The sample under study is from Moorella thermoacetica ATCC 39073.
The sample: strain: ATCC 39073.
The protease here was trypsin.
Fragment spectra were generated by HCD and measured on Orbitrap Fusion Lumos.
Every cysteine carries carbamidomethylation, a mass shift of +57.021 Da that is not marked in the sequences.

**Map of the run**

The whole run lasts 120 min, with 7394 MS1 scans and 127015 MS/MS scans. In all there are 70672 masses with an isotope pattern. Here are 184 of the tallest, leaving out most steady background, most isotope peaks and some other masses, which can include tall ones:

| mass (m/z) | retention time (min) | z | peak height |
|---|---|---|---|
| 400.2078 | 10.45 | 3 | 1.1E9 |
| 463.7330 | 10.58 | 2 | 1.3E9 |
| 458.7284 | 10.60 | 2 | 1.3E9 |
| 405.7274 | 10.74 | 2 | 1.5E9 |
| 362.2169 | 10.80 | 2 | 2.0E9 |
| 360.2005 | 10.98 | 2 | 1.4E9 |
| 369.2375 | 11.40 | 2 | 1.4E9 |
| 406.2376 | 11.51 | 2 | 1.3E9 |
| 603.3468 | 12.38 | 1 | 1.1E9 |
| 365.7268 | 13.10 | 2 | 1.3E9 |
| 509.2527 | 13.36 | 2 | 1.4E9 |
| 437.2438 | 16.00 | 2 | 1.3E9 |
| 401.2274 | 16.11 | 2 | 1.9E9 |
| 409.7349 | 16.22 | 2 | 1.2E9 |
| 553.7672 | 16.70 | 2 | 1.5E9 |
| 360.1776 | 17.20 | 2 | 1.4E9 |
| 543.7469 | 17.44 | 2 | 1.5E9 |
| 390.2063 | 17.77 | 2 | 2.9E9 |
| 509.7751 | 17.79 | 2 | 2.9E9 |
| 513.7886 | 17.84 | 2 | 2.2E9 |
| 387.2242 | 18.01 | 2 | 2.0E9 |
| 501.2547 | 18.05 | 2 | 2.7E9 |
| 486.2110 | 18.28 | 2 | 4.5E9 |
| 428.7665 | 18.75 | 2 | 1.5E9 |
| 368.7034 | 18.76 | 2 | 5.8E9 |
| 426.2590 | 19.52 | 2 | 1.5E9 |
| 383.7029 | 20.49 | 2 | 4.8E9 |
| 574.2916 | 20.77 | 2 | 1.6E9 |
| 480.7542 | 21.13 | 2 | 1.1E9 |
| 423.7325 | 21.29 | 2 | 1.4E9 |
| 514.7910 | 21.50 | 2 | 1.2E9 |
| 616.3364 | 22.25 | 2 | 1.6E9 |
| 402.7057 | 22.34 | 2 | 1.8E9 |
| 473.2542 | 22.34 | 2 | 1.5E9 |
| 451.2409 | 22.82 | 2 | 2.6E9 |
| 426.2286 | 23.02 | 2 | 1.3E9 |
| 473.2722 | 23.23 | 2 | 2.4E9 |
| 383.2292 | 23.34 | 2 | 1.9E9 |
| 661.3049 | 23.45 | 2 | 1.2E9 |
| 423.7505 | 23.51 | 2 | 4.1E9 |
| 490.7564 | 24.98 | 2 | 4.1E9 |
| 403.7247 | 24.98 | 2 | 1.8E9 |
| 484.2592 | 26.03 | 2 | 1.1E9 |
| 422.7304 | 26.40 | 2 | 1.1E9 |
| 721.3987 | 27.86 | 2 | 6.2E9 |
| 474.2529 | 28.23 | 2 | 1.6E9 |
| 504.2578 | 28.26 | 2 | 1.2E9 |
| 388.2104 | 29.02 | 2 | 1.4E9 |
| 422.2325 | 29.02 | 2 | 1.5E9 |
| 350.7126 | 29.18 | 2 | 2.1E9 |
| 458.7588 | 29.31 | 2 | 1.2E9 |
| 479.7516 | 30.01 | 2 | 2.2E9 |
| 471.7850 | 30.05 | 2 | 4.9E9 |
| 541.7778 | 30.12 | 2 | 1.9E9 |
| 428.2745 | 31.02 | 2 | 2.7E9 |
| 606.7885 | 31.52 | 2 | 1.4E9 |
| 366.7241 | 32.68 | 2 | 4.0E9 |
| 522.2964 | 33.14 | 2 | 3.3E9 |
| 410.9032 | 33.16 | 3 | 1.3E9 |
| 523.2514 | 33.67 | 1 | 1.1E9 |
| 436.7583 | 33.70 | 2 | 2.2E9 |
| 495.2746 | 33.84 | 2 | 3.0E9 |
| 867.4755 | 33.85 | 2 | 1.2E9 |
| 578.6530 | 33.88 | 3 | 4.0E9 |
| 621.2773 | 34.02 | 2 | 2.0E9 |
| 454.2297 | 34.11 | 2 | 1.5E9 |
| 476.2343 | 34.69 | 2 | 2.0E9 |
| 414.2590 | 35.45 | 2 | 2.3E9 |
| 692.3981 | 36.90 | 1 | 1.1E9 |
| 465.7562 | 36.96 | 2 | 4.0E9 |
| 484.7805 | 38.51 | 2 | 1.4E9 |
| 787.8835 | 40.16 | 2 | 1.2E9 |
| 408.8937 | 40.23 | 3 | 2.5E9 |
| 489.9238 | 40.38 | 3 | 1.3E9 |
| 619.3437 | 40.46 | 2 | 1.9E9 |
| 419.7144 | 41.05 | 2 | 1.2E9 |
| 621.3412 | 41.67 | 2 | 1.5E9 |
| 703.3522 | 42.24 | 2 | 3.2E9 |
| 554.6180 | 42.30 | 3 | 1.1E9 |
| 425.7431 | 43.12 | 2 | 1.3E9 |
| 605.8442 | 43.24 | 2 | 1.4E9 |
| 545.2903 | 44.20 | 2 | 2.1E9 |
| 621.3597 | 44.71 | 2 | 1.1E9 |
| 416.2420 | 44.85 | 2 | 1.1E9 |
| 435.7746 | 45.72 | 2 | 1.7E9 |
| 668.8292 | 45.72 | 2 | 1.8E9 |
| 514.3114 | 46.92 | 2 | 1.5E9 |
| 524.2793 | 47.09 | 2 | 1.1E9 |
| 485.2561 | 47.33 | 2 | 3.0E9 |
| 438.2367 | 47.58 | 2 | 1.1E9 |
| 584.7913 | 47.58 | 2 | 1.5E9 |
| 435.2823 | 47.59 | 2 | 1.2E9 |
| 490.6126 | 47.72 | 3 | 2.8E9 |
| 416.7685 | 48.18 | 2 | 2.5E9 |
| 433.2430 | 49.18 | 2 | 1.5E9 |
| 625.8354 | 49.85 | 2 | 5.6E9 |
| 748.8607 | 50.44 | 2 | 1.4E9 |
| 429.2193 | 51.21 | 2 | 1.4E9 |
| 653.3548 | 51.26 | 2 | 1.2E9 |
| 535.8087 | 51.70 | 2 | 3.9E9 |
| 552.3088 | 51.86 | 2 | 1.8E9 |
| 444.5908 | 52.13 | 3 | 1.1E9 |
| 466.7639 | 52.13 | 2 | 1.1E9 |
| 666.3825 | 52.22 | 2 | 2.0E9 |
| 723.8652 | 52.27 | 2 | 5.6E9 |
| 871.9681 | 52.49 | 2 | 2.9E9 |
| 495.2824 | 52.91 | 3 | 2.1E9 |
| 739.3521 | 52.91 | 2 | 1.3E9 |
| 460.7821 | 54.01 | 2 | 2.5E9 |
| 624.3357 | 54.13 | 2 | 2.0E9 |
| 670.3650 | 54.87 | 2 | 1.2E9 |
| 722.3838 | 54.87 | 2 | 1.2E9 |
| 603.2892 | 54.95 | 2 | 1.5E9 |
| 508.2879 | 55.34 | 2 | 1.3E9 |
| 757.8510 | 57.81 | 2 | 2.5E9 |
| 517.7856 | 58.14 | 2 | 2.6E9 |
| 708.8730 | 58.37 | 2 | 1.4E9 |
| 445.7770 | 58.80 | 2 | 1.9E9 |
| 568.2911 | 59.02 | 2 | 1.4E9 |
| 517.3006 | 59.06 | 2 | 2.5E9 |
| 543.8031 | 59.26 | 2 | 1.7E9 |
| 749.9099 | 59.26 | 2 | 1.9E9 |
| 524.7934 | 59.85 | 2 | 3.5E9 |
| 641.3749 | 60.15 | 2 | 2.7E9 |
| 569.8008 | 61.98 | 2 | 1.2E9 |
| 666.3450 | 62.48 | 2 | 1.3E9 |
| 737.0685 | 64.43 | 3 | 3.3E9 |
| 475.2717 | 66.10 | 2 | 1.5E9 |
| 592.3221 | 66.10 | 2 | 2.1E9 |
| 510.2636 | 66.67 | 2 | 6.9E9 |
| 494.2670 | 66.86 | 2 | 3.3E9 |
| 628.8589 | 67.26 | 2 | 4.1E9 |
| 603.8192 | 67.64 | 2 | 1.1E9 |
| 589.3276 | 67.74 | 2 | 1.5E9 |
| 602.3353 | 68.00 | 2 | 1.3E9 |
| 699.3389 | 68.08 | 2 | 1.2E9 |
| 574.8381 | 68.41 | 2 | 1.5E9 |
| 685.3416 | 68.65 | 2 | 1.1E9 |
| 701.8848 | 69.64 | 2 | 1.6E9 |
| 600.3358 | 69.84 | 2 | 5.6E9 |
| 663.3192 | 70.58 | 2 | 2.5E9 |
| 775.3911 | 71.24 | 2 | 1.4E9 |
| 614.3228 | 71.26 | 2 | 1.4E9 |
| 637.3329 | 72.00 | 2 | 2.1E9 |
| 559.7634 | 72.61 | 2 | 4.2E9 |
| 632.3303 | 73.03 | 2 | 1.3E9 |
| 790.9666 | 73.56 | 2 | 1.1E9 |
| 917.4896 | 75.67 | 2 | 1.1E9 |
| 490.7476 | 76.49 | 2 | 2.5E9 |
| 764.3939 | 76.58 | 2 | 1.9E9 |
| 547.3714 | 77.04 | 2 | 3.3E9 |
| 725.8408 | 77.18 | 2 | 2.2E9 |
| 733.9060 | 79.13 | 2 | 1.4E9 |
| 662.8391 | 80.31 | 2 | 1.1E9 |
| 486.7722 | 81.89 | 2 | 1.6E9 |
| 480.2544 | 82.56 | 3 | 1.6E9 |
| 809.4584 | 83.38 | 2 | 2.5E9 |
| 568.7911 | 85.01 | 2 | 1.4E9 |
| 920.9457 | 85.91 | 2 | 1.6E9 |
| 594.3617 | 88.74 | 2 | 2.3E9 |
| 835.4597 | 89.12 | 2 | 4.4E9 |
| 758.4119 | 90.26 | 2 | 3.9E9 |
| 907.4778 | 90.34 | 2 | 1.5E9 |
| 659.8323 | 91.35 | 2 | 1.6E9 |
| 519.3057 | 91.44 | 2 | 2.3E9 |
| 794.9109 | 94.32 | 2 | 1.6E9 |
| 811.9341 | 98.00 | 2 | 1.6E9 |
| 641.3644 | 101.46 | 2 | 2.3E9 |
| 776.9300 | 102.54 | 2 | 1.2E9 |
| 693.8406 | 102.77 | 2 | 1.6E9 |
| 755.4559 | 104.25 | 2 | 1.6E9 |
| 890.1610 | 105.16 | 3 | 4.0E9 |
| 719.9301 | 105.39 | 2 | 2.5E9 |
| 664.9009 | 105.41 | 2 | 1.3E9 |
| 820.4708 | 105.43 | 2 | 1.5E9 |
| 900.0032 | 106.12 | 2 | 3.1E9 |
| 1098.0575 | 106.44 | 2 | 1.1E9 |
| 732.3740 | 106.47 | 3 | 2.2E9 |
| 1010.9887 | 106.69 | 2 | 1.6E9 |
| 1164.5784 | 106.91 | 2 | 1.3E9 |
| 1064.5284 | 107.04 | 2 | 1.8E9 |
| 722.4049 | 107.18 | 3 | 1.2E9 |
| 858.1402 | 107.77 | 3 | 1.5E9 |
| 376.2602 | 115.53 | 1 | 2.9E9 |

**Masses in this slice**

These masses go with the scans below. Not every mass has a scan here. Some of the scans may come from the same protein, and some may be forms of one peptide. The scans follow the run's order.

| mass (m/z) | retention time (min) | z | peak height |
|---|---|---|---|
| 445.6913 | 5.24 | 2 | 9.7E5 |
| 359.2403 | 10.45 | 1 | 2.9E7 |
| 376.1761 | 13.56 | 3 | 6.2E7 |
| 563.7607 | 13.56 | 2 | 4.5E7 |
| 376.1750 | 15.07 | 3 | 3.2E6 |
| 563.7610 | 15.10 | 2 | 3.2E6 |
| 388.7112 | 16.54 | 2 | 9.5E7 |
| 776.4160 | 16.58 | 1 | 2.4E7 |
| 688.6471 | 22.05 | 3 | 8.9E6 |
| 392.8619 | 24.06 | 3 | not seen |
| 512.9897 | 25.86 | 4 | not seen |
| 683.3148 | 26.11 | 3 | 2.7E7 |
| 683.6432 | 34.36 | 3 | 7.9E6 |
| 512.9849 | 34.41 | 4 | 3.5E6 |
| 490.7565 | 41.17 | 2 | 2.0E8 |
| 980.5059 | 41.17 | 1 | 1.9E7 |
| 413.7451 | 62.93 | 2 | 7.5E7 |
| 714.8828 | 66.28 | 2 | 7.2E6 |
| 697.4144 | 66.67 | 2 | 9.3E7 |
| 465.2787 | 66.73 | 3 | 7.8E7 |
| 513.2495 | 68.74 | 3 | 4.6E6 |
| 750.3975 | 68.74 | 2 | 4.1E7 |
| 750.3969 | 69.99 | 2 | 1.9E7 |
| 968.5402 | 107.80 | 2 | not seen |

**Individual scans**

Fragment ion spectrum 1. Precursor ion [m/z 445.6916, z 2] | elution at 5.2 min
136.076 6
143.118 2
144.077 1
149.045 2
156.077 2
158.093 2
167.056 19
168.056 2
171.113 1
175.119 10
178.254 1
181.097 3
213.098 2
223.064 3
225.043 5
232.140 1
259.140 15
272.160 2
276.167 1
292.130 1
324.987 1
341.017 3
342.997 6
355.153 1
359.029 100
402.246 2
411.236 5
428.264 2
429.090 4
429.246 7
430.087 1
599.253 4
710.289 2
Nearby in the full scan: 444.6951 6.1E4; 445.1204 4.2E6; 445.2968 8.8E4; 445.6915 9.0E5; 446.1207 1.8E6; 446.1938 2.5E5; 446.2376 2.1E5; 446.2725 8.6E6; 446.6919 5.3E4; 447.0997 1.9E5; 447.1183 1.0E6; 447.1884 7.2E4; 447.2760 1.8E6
Assignments:
mz,ion
156.077,y1
213.098,y2
599.253,y7
292.130,b2
710.289,y8-NH3
355.153,y8-H2O^2
136.076,immonium Y
Candidate: YQGGSNAGH, about even, 40%
Protein: Adenylosuccinate synthetase (purA, Q2RG43), if the peptide is right

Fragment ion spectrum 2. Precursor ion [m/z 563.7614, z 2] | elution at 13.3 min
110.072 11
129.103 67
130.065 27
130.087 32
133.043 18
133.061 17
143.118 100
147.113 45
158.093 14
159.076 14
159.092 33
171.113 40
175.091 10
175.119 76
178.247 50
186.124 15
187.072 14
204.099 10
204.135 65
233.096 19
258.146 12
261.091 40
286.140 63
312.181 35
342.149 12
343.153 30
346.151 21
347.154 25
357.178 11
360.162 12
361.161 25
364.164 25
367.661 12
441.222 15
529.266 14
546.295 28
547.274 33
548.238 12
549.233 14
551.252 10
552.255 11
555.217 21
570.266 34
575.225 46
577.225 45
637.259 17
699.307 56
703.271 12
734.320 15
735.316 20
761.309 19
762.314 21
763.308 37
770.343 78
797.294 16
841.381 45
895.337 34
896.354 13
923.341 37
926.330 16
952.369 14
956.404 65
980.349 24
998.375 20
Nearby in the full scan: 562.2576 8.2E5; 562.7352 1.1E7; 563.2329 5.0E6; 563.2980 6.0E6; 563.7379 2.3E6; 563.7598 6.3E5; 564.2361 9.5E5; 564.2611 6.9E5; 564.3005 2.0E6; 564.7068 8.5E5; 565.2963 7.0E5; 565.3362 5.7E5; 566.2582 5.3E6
Assignments:
mz,ion
175.119,y1
312.181,y2
441.222,y3
570.266,y4
699.307,y5
770.343,y6
841.381,y7
956.404,y8
171.113,b2
286.140,b3
357.178,b4
158.093,y1-NH3
552.255,y4-H2O
143.118,a2
258.146,a3
110.072,immonium H
Candidate: GLDAAEEEHR, almost certain, 99%
Protein: Adenylosuccinate synthetase (purA, Q2RG43)

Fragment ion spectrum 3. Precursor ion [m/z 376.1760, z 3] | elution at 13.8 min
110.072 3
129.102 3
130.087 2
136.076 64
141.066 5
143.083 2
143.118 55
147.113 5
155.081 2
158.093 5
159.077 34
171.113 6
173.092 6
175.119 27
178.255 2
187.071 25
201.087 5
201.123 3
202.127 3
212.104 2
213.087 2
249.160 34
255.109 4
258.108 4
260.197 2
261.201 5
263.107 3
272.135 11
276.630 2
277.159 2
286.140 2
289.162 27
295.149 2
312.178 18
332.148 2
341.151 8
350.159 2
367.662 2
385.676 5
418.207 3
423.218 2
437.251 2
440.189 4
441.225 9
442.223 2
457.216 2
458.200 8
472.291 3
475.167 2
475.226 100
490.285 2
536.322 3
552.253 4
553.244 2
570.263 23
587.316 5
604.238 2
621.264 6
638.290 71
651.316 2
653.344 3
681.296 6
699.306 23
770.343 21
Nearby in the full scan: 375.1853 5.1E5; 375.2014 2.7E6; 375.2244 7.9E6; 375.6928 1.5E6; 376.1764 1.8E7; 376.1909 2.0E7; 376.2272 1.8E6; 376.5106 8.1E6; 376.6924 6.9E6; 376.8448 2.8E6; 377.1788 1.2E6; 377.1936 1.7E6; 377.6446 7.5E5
Same neutral mass as scan 2, at another charge and at about the same time. The peaks in common include scan 2's b2, b3, y1, y2, y3, y4, y5 and y6.
Assignments:
mz,ion
175.119,y1
312.178,y2
441.225,y3
570.263,y4
699.306,y5
350.159,y5^2
770.343,y6
385.676,y6^2
171.113,b2
286.140,b3
158.093,y1-NH3
295.149,y2-NH3
552.253,y4-H2O
276.630,y4-H2O^2
681.296,y5-H2O
341.151,y5-H2O^2
143.118,a2
258.108,DAA internal
110.072,immonium H
Candidate: GLDAAEEEHR, almost certain, 99%
Protein: Adenylosuccinate synthetase (purA, Q2RG43)

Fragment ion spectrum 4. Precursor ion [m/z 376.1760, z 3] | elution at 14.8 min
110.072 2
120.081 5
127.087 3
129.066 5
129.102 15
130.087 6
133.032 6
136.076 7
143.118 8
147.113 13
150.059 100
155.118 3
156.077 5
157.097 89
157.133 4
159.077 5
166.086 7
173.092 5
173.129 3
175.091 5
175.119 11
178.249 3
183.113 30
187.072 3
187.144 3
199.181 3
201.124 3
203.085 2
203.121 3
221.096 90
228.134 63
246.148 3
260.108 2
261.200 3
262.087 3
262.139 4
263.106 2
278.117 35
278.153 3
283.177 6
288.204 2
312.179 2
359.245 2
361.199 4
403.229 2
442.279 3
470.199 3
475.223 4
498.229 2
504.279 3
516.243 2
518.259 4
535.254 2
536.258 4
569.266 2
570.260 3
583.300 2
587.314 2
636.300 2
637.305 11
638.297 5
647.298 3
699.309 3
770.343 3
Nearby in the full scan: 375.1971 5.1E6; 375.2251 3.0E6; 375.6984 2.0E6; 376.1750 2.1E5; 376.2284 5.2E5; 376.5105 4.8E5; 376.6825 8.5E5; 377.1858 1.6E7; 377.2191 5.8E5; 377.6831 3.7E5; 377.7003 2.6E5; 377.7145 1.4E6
The same precursor as scan 3. Shared peaks include scan 3's y1, y2, y4, y5 and y6.
Assignments:
mz,ion
175.119,y1
312.179,y2
570.260,y4
699.309,y5
770.343,y6
535.254,y9^2
470.199,y8-NH3^2
143.118,a2
110.072,immonium H
Candidate: GLDAAEEEHR, highly likely, 90%
Protein: Adenylosuccinate synthetase (purA, Q2RG43)

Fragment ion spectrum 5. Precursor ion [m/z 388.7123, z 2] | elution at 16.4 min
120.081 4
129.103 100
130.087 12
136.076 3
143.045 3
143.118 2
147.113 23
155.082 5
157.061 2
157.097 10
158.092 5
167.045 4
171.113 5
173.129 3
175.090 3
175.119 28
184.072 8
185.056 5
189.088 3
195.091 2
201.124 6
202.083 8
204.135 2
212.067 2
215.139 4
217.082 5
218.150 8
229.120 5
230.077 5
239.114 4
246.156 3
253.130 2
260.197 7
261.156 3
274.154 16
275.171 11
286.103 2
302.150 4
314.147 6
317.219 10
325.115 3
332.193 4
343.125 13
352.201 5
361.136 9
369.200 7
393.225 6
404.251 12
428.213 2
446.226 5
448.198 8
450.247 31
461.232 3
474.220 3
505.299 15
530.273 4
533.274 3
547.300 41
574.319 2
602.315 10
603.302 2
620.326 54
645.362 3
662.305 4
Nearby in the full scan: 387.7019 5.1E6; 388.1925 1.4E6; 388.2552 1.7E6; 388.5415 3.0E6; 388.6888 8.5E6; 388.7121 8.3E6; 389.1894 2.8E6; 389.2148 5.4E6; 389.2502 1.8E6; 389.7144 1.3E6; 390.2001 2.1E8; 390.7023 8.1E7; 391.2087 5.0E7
Assignments:
mz,ion
147.113,y1
260.197,y2
317.219,y3
404.251,y4
505.299,y5
620.326,y6
157.097,b2
130.087,y1-NH3
602.315,y6-H2O
603.302,y6-NH3
302.150,y6-NH3^2
129.103,a2
143.118,GL-CO internal
171.113,GL internal
189.088,TS internal
217.082,DT internal
361.136,DTSG internal
Candidate: GVDTSGLK, almost certain, 99%
Protein: Adenylosuccinate synthetase (purA, Q2RG43)

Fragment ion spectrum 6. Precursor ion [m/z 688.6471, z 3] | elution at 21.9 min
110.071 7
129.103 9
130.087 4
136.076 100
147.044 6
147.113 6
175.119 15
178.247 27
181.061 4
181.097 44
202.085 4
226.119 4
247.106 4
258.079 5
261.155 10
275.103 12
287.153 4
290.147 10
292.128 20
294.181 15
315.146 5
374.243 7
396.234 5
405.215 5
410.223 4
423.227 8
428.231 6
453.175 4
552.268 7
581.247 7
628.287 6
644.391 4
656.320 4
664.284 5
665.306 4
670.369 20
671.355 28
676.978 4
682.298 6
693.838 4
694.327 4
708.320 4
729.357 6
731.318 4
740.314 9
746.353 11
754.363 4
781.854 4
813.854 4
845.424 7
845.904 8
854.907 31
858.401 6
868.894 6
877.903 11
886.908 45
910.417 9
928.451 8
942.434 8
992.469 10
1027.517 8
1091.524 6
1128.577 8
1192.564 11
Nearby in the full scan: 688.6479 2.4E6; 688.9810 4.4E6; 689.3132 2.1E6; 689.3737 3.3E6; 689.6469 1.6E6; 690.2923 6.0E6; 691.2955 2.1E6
Assignments:
mz,ion
147.113,y1
294.181,y2
423.227,y3
552.268,y4
746.353,y6
845.424,y7
992.469,y8
1091.524,y9
1192.564,y10
665.306,y11^2
693.838,y12^2
729.357,y13^2
858.401,y16^2
886.908,y17^2
292.128,b2
129.103,y1-H2O
130.087,y1-NH3
405.215,y3-H2O
928.451,y8-CH4SO
1128.577,y10-CH4SO
656.320,y11-H2O^2
854.907,y17-CH4SO^2
877.903,y17-H2O^2
942.434,y18-NH3^2
275.103,b2-NH3
202.085,SN internal
453.175,GHEE internal
110.071,immonium H
136.076,immonium Y
Candidate: YQGGSNAGHTVM(+15.99)VGHEEFK, almost certain, 99%
Protein: Adenylosuccinate synthetase (purA, Q2RG43)

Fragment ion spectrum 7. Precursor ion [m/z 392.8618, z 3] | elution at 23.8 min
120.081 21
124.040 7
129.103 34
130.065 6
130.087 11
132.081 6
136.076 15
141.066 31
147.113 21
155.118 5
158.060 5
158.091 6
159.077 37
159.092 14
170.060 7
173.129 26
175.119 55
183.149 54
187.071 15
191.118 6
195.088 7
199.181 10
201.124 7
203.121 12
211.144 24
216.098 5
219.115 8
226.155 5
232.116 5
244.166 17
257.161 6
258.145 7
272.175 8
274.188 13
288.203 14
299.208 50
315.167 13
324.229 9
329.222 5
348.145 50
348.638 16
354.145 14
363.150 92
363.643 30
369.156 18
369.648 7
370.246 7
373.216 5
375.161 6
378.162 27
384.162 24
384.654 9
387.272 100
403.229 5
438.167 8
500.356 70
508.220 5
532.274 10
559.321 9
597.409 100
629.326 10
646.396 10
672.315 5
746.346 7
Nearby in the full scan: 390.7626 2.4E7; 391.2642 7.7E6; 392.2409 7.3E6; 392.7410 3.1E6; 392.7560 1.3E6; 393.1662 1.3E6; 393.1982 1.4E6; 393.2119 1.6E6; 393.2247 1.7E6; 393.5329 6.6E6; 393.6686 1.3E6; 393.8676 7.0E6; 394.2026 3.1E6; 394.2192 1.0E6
Assignments:
mz,ion
147.113,y1
746.346,y6
201.124,b2
129.103,y1-H2O
130.087,y1-NH3
173.129,a2
120.081,immonium F
Candidate: TVMVGHEEFK, less likely, 30%
Protein: Adenylosuccinate synthetase (purA, Q2RG43), if the peptide is right

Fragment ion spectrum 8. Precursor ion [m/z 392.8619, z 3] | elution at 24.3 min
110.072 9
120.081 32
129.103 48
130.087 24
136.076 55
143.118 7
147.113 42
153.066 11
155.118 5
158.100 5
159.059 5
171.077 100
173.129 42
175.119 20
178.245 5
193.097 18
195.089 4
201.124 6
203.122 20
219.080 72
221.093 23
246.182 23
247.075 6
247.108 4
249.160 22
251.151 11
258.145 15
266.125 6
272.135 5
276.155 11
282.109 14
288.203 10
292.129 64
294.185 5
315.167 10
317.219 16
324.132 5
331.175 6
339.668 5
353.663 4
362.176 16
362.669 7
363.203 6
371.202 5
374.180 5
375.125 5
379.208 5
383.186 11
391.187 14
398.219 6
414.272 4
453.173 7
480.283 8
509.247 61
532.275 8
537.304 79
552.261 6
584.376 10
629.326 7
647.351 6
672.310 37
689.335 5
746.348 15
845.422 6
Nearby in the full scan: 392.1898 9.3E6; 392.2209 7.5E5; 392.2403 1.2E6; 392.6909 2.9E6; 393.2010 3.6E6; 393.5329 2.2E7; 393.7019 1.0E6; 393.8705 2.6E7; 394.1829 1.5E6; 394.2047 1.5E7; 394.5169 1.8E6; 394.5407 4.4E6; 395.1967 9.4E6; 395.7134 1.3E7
Compared with scan 6, this peptide measures about 887.36 Da lighter. Shared peaks include scan 6's y1, y2, y4, y6 and y7.
Assignments:
mz,ion
147.113,y1
294.185,y2
552.261,y4
689.335,y5
746.348,y6
845.422,y7
201.124,b2
129.103,y1-H2O
130.087,y1-NH3
672.310,y5-NH3
173.129,a2
324.132,GHE internal
453.173,GHEE internal
110.072,immonium H
120.081,immonium F
Candidate: TVMVGHEEFK, almost certain, 99%
Protein: Adenylosuccinate synthetase (purA, Q2RG43)

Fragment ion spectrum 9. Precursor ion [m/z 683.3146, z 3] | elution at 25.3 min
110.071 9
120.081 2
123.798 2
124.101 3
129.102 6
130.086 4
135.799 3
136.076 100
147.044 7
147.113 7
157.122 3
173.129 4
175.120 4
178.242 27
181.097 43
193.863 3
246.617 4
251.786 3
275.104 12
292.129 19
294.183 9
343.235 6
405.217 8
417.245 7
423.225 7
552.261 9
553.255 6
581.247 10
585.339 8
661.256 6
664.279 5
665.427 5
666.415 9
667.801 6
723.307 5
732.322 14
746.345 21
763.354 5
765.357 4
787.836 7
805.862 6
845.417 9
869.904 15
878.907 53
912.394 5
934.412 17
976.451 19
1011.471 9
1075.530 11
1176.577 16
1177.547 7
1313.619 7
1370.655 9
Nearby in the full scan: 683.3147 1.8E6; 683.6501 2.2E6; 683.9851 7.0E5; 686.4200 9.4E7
Compared with scan 6, this peptide measures about 16.00 Da lighter. Recurring here: scan 6's b2, y1, y2, y3, y4, y6 and y7. Shifted by that mass, divided by the ion's charge: scan 6's y8 to 976.451, y9 to 1075.530, y10 to 1176.577, y17^2 to 878.907.
Assignments:
mz,ion
147.113,y1
294.183,y2
423.225,y3
552.261,y4
746.345,y6
845.417,y7
976.451,y8
1075.530,y9
1176.577,y10
1313.619,y11
1370.655,y12
878.907,y17^2
292.129,b2
129.102,y1-H2O
130.086,y1-NH3
405.217,y3-H2O
869.904,y17-H2O^2
934.412,y18-NH3^2
275.104,b2-NH3
661.256,b7-NH3
110.071,immonium H
120.081,immonium F
136.076,immonium Y
Candidate: YQGGSNAGHTVMVGHEEFK, almost certain, 99%
Protein: Adenylosuccinate synthetase (purA, Q2RG43)

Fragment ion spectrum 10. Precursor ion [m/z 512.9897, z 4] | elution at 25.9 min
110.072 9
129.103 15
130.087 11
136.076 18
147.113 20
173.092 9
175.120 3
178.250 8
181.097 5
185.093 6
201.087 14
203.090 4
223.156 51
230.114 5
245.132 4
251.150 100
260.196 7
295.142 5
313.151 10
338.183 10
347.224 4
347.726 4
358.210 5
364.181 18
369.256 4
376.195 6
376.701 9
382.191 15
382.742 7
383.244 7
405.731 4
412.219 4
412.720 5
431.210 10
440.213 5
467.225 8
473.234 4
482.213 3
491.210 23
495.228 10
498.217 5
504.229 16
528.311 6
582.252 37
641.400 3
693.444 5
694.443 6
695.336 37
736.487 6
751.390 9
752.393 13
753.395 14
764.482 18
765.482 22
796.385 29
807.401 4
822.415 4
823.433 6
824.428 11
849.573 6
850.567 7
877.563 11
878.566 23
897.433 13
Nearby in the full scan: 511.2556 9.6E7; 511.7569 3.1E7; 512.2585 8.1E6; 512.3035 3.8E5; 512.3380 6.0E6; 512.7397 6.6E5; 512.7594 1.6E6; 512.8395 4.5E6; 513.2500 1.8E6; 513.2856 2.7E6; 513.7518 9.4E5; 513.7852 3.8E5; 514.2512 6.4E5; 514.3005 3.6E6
Assignments:
mz,ion
147.113,y1
129.103,y1-H2O
130.087,y1-NH3
110.072,immonium H
136.076,immonium Y
Candidate: YQGGSNAGHTVMVGHEEFK as its M+1 isotope, less likely, 30%
Protein: Adenylosuccinate synthetase (purA, Q2RG43), if the peptide is right

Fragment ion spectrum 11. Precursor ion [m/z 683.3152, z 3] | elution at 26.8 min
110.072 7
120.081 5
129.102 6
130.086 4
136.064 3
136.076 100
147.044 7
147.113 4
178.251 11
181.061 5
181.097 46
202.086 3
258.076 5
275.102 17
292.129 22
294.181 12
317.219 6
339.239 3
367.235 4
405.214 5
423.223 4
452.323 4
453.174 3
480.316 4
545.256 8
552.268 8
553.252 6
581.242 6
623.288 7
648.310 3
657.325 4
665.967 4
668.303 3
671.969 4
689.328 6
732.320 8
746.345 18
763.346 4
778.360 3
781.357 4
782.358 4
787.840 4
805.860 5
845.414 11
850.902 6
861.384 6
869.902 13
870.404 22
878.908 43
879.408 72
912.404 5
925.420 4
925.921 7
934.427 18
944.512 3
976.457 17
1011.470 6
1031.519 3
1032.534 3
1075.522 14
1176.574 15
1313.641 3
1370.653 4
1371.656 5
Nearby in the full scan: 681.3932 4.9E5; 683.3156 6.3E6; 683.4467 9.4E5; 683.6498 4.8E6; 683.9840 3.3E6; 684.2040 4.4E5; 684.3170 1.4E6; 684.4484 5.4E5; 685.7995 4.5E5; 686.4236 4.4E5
Same precursor as scan 9, but 2 min later. The peaks in common include scan 9's y6, y7, y8, y9, y10, y11, y12 and y17^2.
Assignments:
mz,ion
147.113,y1
294.181,y2
423.223,y3
552.268,y4
689.328,y5
746.345,y6
845.414,y7
976.457,y8
1075.522,y9
1176.574,y10
1313.641,y11
657.325,y11^2
1370.653,y12
778.360,y14^2
878.908,y17^2
292.129,b2
129.102,y1-H2O
130.086,y1-NH3
405.214,y3-H2O
648.310,y11-H2O^2
869.902,y17-H2O^2
870.404,y17-NH3^2
934.427,y18-NH3^2
275.102,b2-NH3
453.174,GHEE internal
110.072,immonium H
120.081,immonium F
136.076,immonium Y
879.408,y17^2 iso1
1371.656,y12 iso1
Candidate: YQGGSNAGHTVMVGHEEFK, almost certain, 99%
Protein: Adenylosuccinate synthetase (purA, Q2RG43)

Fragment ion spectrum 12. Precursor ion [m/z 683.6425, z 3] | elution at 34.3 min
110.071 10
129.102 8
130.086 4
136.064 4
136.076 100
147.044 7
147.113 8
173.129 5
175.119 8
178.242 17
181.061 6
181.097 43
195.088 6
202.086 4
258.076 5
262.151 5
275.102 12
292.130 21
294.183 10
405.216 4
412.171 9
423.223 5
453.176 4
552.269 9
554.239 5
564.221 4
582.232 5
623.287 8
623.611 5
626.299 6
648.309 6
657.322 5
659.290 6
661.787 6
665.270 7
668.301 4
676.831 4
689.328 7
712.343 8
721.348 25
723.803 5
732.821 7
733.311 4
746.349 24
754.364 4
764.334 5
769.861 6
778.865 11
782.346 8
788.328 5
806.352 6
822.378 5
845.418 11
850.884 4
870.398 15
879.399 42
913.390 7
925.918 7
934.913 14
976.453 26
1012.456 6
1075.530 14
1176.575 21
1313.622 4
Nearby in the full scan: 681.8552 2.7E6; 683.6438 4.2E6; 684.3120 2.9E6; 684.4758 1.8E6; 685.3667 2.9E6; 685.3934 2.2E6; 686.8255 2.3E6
Compared with scan 11, the neutral mass is about 0.98 Da heavier. Shared peaks include scan 11's y5, y6, y7, y8, y9, y10, y11 and y11^2. Moved by the same mass, divided by the ion's charge: scan 11's y14^2 to 778.865, y17^2 to 879.399.
Assignments:
mz,ion
147.113,y1
294.183,y2
423.223,y3
552.269,y4
689.328,y5
746.349,y6
845.418,y7
976.453,y8
1075.530,y9
1176.575,y10
1313.622,y11
657.322,y11^2
721.348,y13^2
778.865,y14^2
822.378,y15^2
850.884,y16^2
879.399,y17^2
292.130,b2
129.102,y1-H2O
130.086,y1-NH3
405.216,y3-H2O
648.309,y11-H2O^2
676.831,y12-H2O^2
712.343,y13-H2O^2
769.861,y14-H2O^2
870.398,y17-H2O^2
934.913,y18-NH3^2
275.102,b2-NH3
195.088,GH internal
453.176,GHEE internal
110.071,immonium H
136.076,immonium Y
Candidate: YQGGSN(+0.98)AGHTVMVGHEEFK, almost certain, 99%
Protein: Adenylosuccinate synthetase (purA, Q2RG43)

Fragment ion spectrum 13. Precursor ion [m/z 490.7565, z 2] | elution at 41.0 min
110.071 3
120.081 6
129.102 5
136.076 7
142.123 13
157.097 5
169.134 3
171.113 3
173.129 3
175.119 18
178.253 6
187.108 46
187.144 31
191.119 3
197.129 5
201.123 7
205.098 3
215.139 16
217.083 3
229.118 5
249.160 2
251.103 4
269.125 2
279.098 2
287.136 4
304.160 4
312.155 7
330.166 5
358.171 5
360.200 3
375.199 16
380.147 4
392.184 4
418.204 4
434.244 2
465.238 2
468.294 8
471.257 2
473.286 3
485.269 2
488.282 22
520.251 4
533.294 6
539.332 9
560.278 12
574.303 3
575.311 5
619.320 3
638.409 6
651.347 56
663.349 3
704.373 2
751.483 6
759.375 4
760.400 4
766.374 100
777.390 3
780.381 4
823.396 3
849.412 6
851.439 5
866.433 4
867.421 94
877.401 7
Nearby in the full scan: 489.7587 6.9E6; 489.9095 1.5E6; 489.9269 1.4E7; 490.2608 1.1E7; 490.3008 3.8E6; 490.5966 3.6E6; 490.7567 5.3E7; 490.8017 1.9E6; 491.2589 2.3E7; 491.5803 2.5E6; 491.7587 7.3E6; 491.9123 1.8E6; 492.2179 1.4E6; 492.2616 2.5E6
Assignments:
mz,ion
175.119,y1
304.160,y2
375.199,y3
488.282,y4
651.347,y5
766.374,y6
867.421,y7
215.139,b2
330.166,b3
287.136,y2-NH3
358.171,y3-NH3
471.257,y4-NH3
849.412,y7-H2O
197.129,b2-H2O
312.155,b3-H2O
187.144,a2
217.083,TD internal
251.103,DY-CO internal
279.098,DY internal
380.147,TDY internal
392.184,DYL internal
136.076,immonium Y
Candidate: ITDYLAER, almost certain, 99%
Protein: Adenylosuccinate synthetase (purA, Q2RG43)

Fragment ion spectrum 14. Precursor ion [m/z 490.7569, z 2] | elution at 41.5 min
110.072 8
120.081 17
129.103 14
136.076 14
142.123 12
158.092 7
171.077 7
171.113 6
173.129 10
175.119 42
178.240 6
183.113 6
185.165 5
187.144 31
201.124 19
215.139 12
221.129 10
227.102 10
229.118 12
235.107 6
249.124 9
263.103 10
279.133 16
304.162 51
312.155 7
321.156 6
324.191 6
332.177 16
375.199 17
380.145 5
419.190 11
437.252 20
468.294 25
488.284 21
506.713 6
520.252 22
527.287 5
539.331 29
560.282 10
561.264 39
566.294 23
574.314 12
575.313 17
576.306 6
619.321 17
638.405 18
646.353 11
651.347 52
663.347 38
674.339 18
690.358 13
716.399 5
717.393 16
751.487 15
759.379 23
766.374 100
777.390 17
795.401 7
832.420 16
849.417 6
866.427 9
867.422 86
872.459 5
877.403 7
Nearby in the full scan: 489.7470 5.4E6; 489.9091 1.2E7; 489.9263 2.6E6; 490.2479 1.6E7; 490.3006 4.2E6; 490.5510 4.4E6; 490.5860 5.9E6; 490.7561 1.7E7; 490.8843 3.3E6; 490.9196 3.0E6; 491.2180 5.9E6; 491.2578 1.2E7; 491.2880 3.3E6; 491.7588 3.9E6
The same precursor as scan 13 and at about the same time. Recurring here: scan 13's b2, y1, y2, y3, y4, y5, y6 and y7.
Assignments:
mz,ion
175.119,y1
304.162,y2
375.199,y3
488.284,y4
651.347,y5
766.374,y6
867.422,y7
215.139,b2
158.092,y1-NH3
849.417,y7-H2O
312.155,b3-H2O
187.144,a2
380.145,TDY internal
136.076,immonium Y
Candidate: ITDYLAER, almost certain, 99%
Protein: Adenylosuccinate synthetase (purA, Q2RG43)

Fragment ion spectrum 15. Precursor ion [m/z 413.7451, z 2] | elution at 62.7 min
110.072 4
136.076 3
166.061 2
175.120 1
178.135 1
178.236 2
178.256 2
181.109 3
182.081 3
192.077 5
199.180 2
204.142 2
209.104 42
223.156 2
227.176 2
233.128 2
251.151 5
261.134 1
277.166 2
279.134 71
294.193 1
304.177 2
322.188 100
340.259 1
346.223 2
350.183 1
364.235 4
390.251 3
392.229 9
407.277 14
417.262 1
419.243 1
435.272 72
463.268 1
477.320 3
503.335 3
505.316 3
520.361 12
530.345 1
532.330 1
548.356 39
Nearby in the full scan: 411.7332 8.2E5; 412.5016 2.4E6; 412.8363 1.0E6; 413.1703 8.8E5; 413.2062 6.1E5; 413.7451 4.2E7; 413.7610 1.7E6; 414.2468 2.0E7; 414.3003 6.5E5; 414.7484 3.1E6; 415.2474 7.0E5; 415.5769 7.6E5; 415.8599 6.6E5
Assignments:
mz,ion
182.081,y1
279.134,y2
209.104,b2
322.188,b3
435.272,b4
548.356,b5
304.177,b3-H2O
417.262,b4-H2O
530.345,b5-H2O
181.109,a2
294.193,a3
407.277,a4
520.361,a5
199.180,LI-CO internal
223.156,HL-CO internal
227.176,LI internal
251.151,HL internal
340.259,LIL internal
364.235,HLI internal
477.320,HLIL internal
110.072,immonium H
136.076,immonium Y
Candidate: AHLILPY, almost certain, 98%
Protein: Adenylosuccinate synthetase (purA, Q2RG43)

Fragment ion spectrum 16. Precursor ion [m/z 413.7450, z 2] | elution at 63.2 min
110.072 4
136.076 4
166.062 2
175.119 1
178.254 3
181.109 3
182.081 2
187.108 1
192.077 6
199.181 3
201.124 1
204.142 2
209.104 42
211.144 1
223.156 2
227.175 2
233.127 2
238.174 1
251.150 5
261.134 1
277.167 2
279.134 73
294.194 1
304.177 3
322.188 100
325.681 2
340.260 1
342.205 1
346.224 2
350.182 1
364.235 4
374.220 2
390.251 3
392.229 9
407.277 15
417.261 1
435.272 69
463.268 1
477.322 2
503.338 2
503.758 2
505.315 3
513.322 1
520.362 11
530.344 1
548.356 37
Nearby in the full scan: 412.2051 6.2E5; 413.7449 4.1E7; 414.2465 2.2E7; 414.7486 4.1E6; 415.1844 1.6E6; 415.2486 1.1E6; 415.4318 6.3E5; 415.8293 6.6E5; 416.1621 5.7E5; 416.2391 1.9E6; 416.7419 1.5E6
The same precursor as scan 15 and at about the same time. Recurring here: scan 15's b2, b3, b4, b5, y1 and y2.
Assignments:
mz,ion
182.081,y1
279.134,y2
209.104,b2
322.188,b3
435.272,b4
548.356,b5
304.177,b3-H2O
417.261,b4-H2O
530.344,b5-H2O
181.109,a2
294.194,a3
407.277,a4
520.362,a5
199.181,LI-CO internal
211.144,LP internal
223.156,HL-CO internal
227.175,LI internal
251.150,HL internal
340.260,LIL internal
364.235,HLI internal
477.322,HLIL internal
110.072,immonium H
136.076,immonium Y
Candidate: AHLILPY, highly likely, 95%
Protein: Adenylosuccinate synthetase (purA, Q2RG43)

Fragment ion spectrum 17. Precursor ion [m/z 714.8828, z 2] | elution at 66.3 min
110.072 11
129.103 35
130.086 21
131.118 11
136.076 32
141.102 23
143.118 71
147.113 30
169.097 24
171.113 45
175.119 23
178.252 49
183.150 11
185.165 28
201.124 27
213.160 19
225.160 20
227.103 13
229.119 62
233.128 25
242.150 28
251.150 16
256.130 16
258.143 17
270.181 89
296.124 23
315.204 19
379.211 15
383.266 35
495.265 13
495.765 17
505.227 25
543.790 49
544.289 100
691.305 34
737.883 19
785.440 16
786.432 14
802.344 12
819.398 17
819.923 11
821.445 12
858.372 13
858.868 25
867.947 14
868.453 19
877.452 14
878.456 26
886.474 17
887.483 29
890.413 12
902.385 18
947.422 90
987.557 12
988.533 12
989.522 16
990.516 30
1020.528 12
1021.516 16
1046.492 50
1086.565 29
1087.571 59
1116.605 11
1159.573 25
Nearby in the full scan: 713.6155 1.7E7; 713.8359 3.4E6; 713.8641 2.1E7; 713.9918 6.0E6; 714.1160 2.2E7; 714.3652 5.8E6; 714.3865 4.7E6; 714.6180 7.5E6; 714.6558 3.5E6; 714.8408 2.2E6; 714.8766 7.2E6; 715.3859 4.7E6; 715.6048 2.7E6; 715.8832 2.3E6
Assignments:
mz,ion
147.113,y1
505.227,y5
691.305,y6
947.422,y9
1046.492,y10
1159.573,y11
171.113,b2
270.181,b3
383.266,b4
129.103,y1-H2O
130.086,y1-NH3
802.344,y7-NH3
143.118,a2
Candidate: AVVLVGAQWGDEGK, highly likely, 90%
Protein: Adenylosuccinate synthetase (purA, Q2RG43)

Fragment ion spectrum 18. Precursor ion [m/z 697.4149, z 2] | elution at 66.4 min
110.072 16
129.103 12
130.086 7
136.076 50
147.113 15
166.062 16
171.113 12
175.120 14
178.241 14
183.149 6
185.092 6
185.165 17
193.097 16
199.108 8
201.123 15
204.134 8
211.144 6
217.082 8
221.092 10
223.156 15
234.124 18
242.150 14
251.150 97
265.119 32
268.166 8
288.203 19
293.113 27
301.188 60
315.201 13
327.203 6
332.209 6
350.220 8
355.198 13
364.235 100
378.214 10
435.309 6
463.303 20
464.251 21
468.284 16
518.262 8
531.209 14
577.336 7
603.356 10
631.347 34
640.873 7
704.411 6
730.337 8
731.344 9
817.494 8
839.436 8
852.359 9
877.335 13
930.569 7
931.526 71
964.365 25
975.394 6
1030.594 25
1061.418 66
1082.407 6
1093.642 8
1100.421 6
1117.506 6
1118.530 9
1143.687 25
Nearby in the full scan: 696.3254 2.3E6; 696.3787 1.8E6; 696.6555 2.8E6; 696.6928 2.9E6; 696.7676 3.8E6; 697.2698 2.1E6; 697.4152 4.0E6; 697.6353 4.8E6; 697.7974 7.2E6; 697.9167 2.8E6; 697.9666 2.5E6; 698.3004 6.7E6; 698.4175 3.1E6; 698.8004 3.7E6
Assignments:
mz,ion
147.113,y1
204.134,y2
301.188,y3
464.251,y4
577.336,y5
931.526,y9
1030.594,y10
1143.687,y11
640.873,y12^2
251.150,b2
364.235,b3
463.303,b4
704.411,b7
817.494,b8
1093.642,b10
129.103,y1-H2O
130.086,y1-NH3
223.156,a2
435.309,a4
171.113,GI internal
185.092,PS internal
350.220,HLV internal
355.198,PSGI internal
468.284,PSGIL internal
631.347,PSGILY internal
110.072,immonium H
136.076,immonium Y
Candidate: LHLVPSGILYPGK, almost certain, 99%
Protein: Adenylosuccinate synthetase (purA, Q2RG43)

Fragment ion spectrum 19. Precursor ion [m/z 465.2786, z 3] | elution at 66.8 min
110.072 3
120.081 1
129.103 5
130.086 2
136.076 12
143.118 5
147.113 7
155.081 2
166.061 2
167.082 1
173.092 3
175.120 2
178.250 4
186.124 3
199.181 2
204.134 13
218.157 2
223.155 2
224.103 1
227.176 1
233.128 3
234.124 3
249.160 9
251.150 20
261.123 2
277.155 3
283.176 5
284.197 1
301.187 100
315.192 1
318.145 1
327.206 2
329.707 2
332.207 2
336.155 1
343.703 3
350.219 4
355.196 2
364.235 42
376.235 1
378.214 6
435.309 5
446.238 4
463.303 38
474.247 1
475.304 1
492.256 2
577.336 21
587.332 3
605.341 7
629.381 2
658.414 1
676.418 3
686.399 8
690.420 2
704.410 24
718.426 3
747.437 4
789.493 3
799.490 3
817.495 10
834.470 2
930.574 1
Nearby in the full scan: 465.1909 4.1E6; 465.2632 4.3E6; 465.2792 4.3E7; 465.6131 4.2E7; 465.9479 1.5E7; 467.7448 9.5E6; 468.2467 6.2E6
Same neutral mass as scan 18, at another charge and at about the same time. Shared peaks include scan 18's b3, b4, b7, b8, y1, y2, y3 and y5.
Assignments:
mz,ion
147.113,y1
204.134,y2
301.187,y3
577.336,y5
690.420,y6
747.437,y7
834.470,y8
251.150,b2
364.235,b3
463.303,b4
704.410,b7
817.495,b8
930.574,b9
129.103,y1-H2O
130.086,y1-NH3
186.124,y2-H2O
283.176,y3-H2O
446.238,y4-H2O
629.381,b6-H2O
315.192,b6-H2O^2
686.399,b7-H2O
343.703,b7-H2O^2
799.490,b8-H2O
223.155,a2
435.309,a4
676.418,a7
789.493,a8
155.081,PG internal
199.181,IL-CO internal
227.176,IL internal
233.128,YP-CO internal
249.160,LY-CO internal
261.123,YP internal
277.155,LY internal
284.197,GIL internal
318.145,YPG internal
350.219,HLV internal
355.196,PSGI internal
110.072,immonium H
136.076,immonium Y
Candidate: LHLVPSGILYPGK, almost certain, 99%
Protein: Adenylosuccinate synthetase (purA, Q2RG43)

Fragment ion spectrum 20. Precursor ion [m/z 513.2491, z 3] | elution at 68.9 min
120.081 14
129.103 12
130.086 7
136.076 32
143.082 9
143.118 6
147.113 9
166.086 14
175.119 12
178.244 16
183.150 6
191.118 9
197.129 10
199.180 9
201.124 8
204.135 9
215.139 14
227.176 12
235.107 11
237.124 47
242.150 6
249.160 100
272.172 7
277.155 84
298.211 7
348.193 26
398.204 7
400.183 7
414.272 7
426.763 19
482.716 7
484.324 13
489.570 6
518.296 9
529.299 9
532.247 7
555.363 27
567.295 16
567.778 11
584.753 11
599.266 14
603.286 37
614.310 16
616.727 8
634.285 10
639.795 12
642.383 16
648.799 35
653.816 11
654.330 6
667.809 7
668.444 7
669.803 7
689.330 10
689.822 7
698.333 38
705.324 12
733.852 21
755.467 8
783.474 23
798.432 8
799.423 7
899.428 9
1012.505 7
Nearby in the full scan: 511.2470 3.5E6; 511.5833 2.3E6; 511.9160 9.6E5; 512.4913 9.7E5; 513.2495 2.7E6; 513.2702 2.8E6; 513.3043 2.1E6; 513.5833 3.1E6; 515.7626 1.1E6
Assignments:
mz,ion
147.113,y1
204.135,y2
599.266,y11^2
648.799,y12^2
698.333,y13^2
733.852,y14^2
489.570,y14^3
143.082,b2
242.150,b3
129.103,y1-H2O
130.086,y1-NH3
639.795,y12-H2O^2
689.330,y13-H2O^2
689.822,y13-NH3^2
Candidate: AAVVLVGAQWGDEGK plus a calcium ion in place of two protons (+37.947 Da), site not determined, about even, 40%
Protein: Adenylosuccinate synthetase (purA, Q2RG43), if the peptide is right

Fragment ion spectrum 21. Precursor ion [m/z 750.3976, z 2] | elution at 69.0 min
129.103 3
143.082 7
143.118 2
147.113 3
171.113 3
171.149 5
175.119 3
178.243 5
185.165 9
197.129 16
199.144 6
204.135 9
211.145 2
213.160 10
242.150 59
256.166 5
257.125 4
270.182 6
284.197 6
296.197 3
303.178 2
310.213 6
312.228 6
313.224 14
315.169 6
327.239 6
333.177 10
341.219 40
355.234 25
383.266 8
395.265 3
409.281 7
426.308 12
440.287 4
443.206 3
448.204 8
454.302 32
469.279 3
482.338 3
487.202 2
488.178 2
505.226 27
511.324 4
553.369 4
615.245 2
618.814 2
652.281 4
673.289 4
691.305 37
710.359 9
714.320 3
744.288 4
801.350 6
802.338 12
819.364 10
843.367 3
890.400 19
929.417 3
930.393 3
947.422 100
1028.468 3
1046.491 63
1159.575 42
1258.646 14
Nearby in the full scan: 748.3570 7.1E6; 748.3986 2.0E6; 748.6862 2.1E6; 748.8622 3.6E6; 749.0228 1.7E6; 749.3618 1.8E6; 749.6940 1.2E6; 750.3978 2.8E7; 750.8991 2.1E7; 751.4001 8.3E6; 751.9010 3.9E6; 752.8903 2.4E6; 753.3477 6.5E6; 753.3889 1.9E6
Against scan 17, this peptide measures about 71.03 Da heavier. Recurring here: scan 17's y1, y5, y6, y9, y10 and y11. Moved by the same mass: scan 17's b2 to 242.150 (b3 here), b3 to 341.219 (b4 here), b4 to 454.302 (b5 here).
Assignments:
mz,ion
147.113,y1
204.135,y2
333.177,y3
448.204,y4
505.226,y5
691.305,y6
819.364,y7
890.400,y8
947.422,y9
1046.491,y10
1159.575,y11
1258.646,y12
143.082,b2
242.150,b3
341.219,b4
454.302,b5
553.369,b6
129.103,y1-H2O
315.169,y3-H2O
673.289,y6-H2O
801.350,y7-H2O
802.338,y7-NH3
929.417,y9-H2O
930.393,y9-NH3
313.224,a4
426.308,a5
143.118,AV-CO internal
171.113,AV internal
171.149,VV-CO internal
185.165,VL-CO internal
199.144,VV internal
213.160,VL internal
257.125,GAQ internal
270.182,AVV internal
312.228,VVL internal
383.266,AVVL internal
443.206,GAQW internal
488.178,WGDE internal
Candidate: AAVVLVGAQWGDEGK, almost certain, 99%
Protein: Adenylosuccinate synthetase (purA, Q2RG43)

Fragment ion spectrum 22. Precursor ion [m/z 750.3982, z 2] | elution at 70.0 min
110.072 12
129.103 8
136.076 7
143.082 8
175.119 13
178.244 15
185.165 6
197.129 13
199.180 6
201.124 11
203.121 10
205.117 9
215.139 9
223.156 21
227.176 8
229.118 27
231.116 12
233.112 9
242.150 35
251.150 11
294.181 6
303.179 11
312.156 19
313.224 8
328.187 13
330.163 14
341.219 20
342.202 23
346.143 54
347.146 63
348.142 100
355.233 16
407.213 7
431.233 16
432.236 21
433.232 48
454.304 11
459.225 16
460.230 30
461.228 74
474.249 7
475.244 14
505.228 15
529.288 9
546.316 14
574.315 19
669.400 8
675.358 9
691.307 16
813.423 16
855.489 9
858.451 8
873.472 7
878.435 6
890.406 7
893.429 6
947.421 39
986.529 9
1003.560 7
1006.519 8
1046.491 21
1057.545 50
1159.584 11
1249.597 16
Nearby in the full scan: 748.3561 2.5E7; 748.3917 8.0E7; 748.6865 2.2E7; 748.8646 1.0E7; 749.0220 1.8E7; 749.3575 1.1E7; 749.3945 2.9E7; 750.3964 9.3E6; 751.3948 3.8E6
The same precursor as scan 21. Recurring here: scan 21's b4, b5, y5, y6, y8, y9, y10 and y11.
Assignments:
mz,ion
505.228,y5
691.307,y6
890.406,y8
947.421,y9
1046.491,y10
1159.584,y11
143.082,b2
242.150,b3
341.219,b4
454.304,b5
129.103,y1-H2O
313.224,a4
Candidate: AAVVLVGAQWGDEGK, almost certain, 99%
Protein: Adenylosuccinate synthetase (purA, Q2RG43)

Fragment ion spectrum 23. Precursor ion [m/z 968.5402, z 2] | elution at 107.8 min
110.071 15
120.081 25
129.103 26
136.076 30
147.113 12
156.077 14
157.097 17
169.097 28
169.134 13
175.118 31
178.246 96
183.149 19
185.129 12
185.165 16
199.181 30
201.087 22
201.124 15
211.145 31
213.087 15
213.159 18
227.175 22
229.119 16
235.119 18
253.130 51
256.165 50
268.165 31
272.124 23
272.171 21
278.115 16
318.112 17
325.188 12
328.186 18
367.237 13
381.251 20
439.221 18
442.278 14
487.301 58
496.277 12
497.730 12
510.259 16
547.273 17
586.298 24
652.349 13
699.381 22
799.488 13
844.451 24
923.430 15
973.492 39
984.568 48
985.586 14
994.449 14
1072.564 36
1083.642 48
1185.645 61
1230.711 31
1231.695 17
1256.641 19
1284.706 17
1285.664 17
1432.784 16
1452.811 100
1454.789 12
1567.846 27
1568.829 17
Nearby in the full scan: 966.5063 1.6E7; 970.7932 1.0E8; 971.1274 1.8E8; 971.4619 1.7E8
Assignments:
mz,ion
175.118,y1
487.301,y5
844.451,y8
973.492,y9
1072.564,y10
1185.645,y11
1284.706,y12
1452.811,y14
1567.846,y15
157.097,b2
256.165,b3
129.103,a2
268.165,PAV internal
328.186,VLD internal
381.251,PAVL internal
Candidate: GVVLDPAVLVEELDGLAAR, almost certain, 99%
Protein: Adenylosuccinate synthetase (purA, Q2RG43)

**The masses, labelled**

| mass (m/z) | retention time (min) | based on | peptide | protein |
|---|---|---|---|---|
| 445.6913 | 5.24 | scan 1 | YQGGSNAGH (only a guess) | purA, if the peptide is right |
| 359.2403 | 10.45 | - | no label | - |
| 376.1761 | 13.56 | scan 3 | GLDAAEEEHR | purA |
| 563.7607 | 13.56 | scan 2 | GLDAAEEEHR | purA |
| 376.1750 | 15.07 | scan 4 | GLDAAEEEHR | purA |
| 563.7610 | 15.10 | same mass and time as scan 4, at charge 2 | GLDAAEEEHR | purA |
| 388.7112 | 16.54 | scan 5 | GVDTSGLK | purA |
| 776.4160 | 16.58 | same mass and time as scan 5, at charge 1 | GVDTSGLK | purA |
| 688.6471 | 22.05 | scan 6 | YQGGSNAGHTVM(+15.99)VGHEEFK | purA |
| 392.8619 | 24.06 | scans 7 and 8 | TVMVGHEEFK | purA |
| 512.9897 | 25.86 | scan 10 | YQGGSNAGHTVMVGHEEFK as its M+1 isotope (only a guess) | purA, if the peptide is right |
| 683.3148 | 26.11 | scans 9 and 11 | YQGGSNAGHTVMVGHEEFK | purA |
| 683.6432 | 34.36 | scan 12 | YQGGSN(+0.98)AGHTVMVGHEEFK | purA |
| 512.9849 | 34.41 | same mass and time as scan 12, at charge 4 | YQGGSN(+0.98)AGHTVMVGHEEFK | purA |
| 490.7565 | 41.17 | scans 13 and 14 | ITDYLAER | purA |
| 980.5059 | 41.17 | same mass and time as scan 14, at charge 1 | ITDYLAER | purA |
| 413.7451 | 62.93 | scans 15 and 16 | AHLILPY | purA |
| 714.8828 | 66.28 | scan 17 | AVVLVGAQWGDEGK | purA |
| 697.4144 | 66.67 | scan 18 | LHLVPSGILYPGK | purA |
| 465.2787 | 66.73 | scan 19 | LHLVPSGILYPGK | purA |
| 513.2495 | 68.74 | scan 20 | AAVVLVGAQWGDEGK + a calcium ion in place of two protons (+37.947 Da) (site open) (only a guess) | purA, if the peptide is right |
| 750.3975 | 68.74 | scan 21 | AAVVLVGAQWGDEGK | purA |
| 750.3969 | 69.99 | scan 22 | AAVVLVGAQWGDEGK | purA |
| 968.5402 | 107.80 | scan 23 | GVVLDPAVLVEELDGLAAR | purA |

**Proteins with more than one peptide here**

- Scans 2, 3, 4, 5, 6, 8, 9, 11, 12, 13, 14, 15, 16, 17, 18, 19, 21, 22 and 23: 10 peptides of Adenylosuccinate synthetase (purA, Q2RG43). These scans cover residues 2-16, 19-26, 33-64, 71-97, 102-108 and 111-120 of its 427 residues. Scans 1, 7, 10 and 20 may belong here too.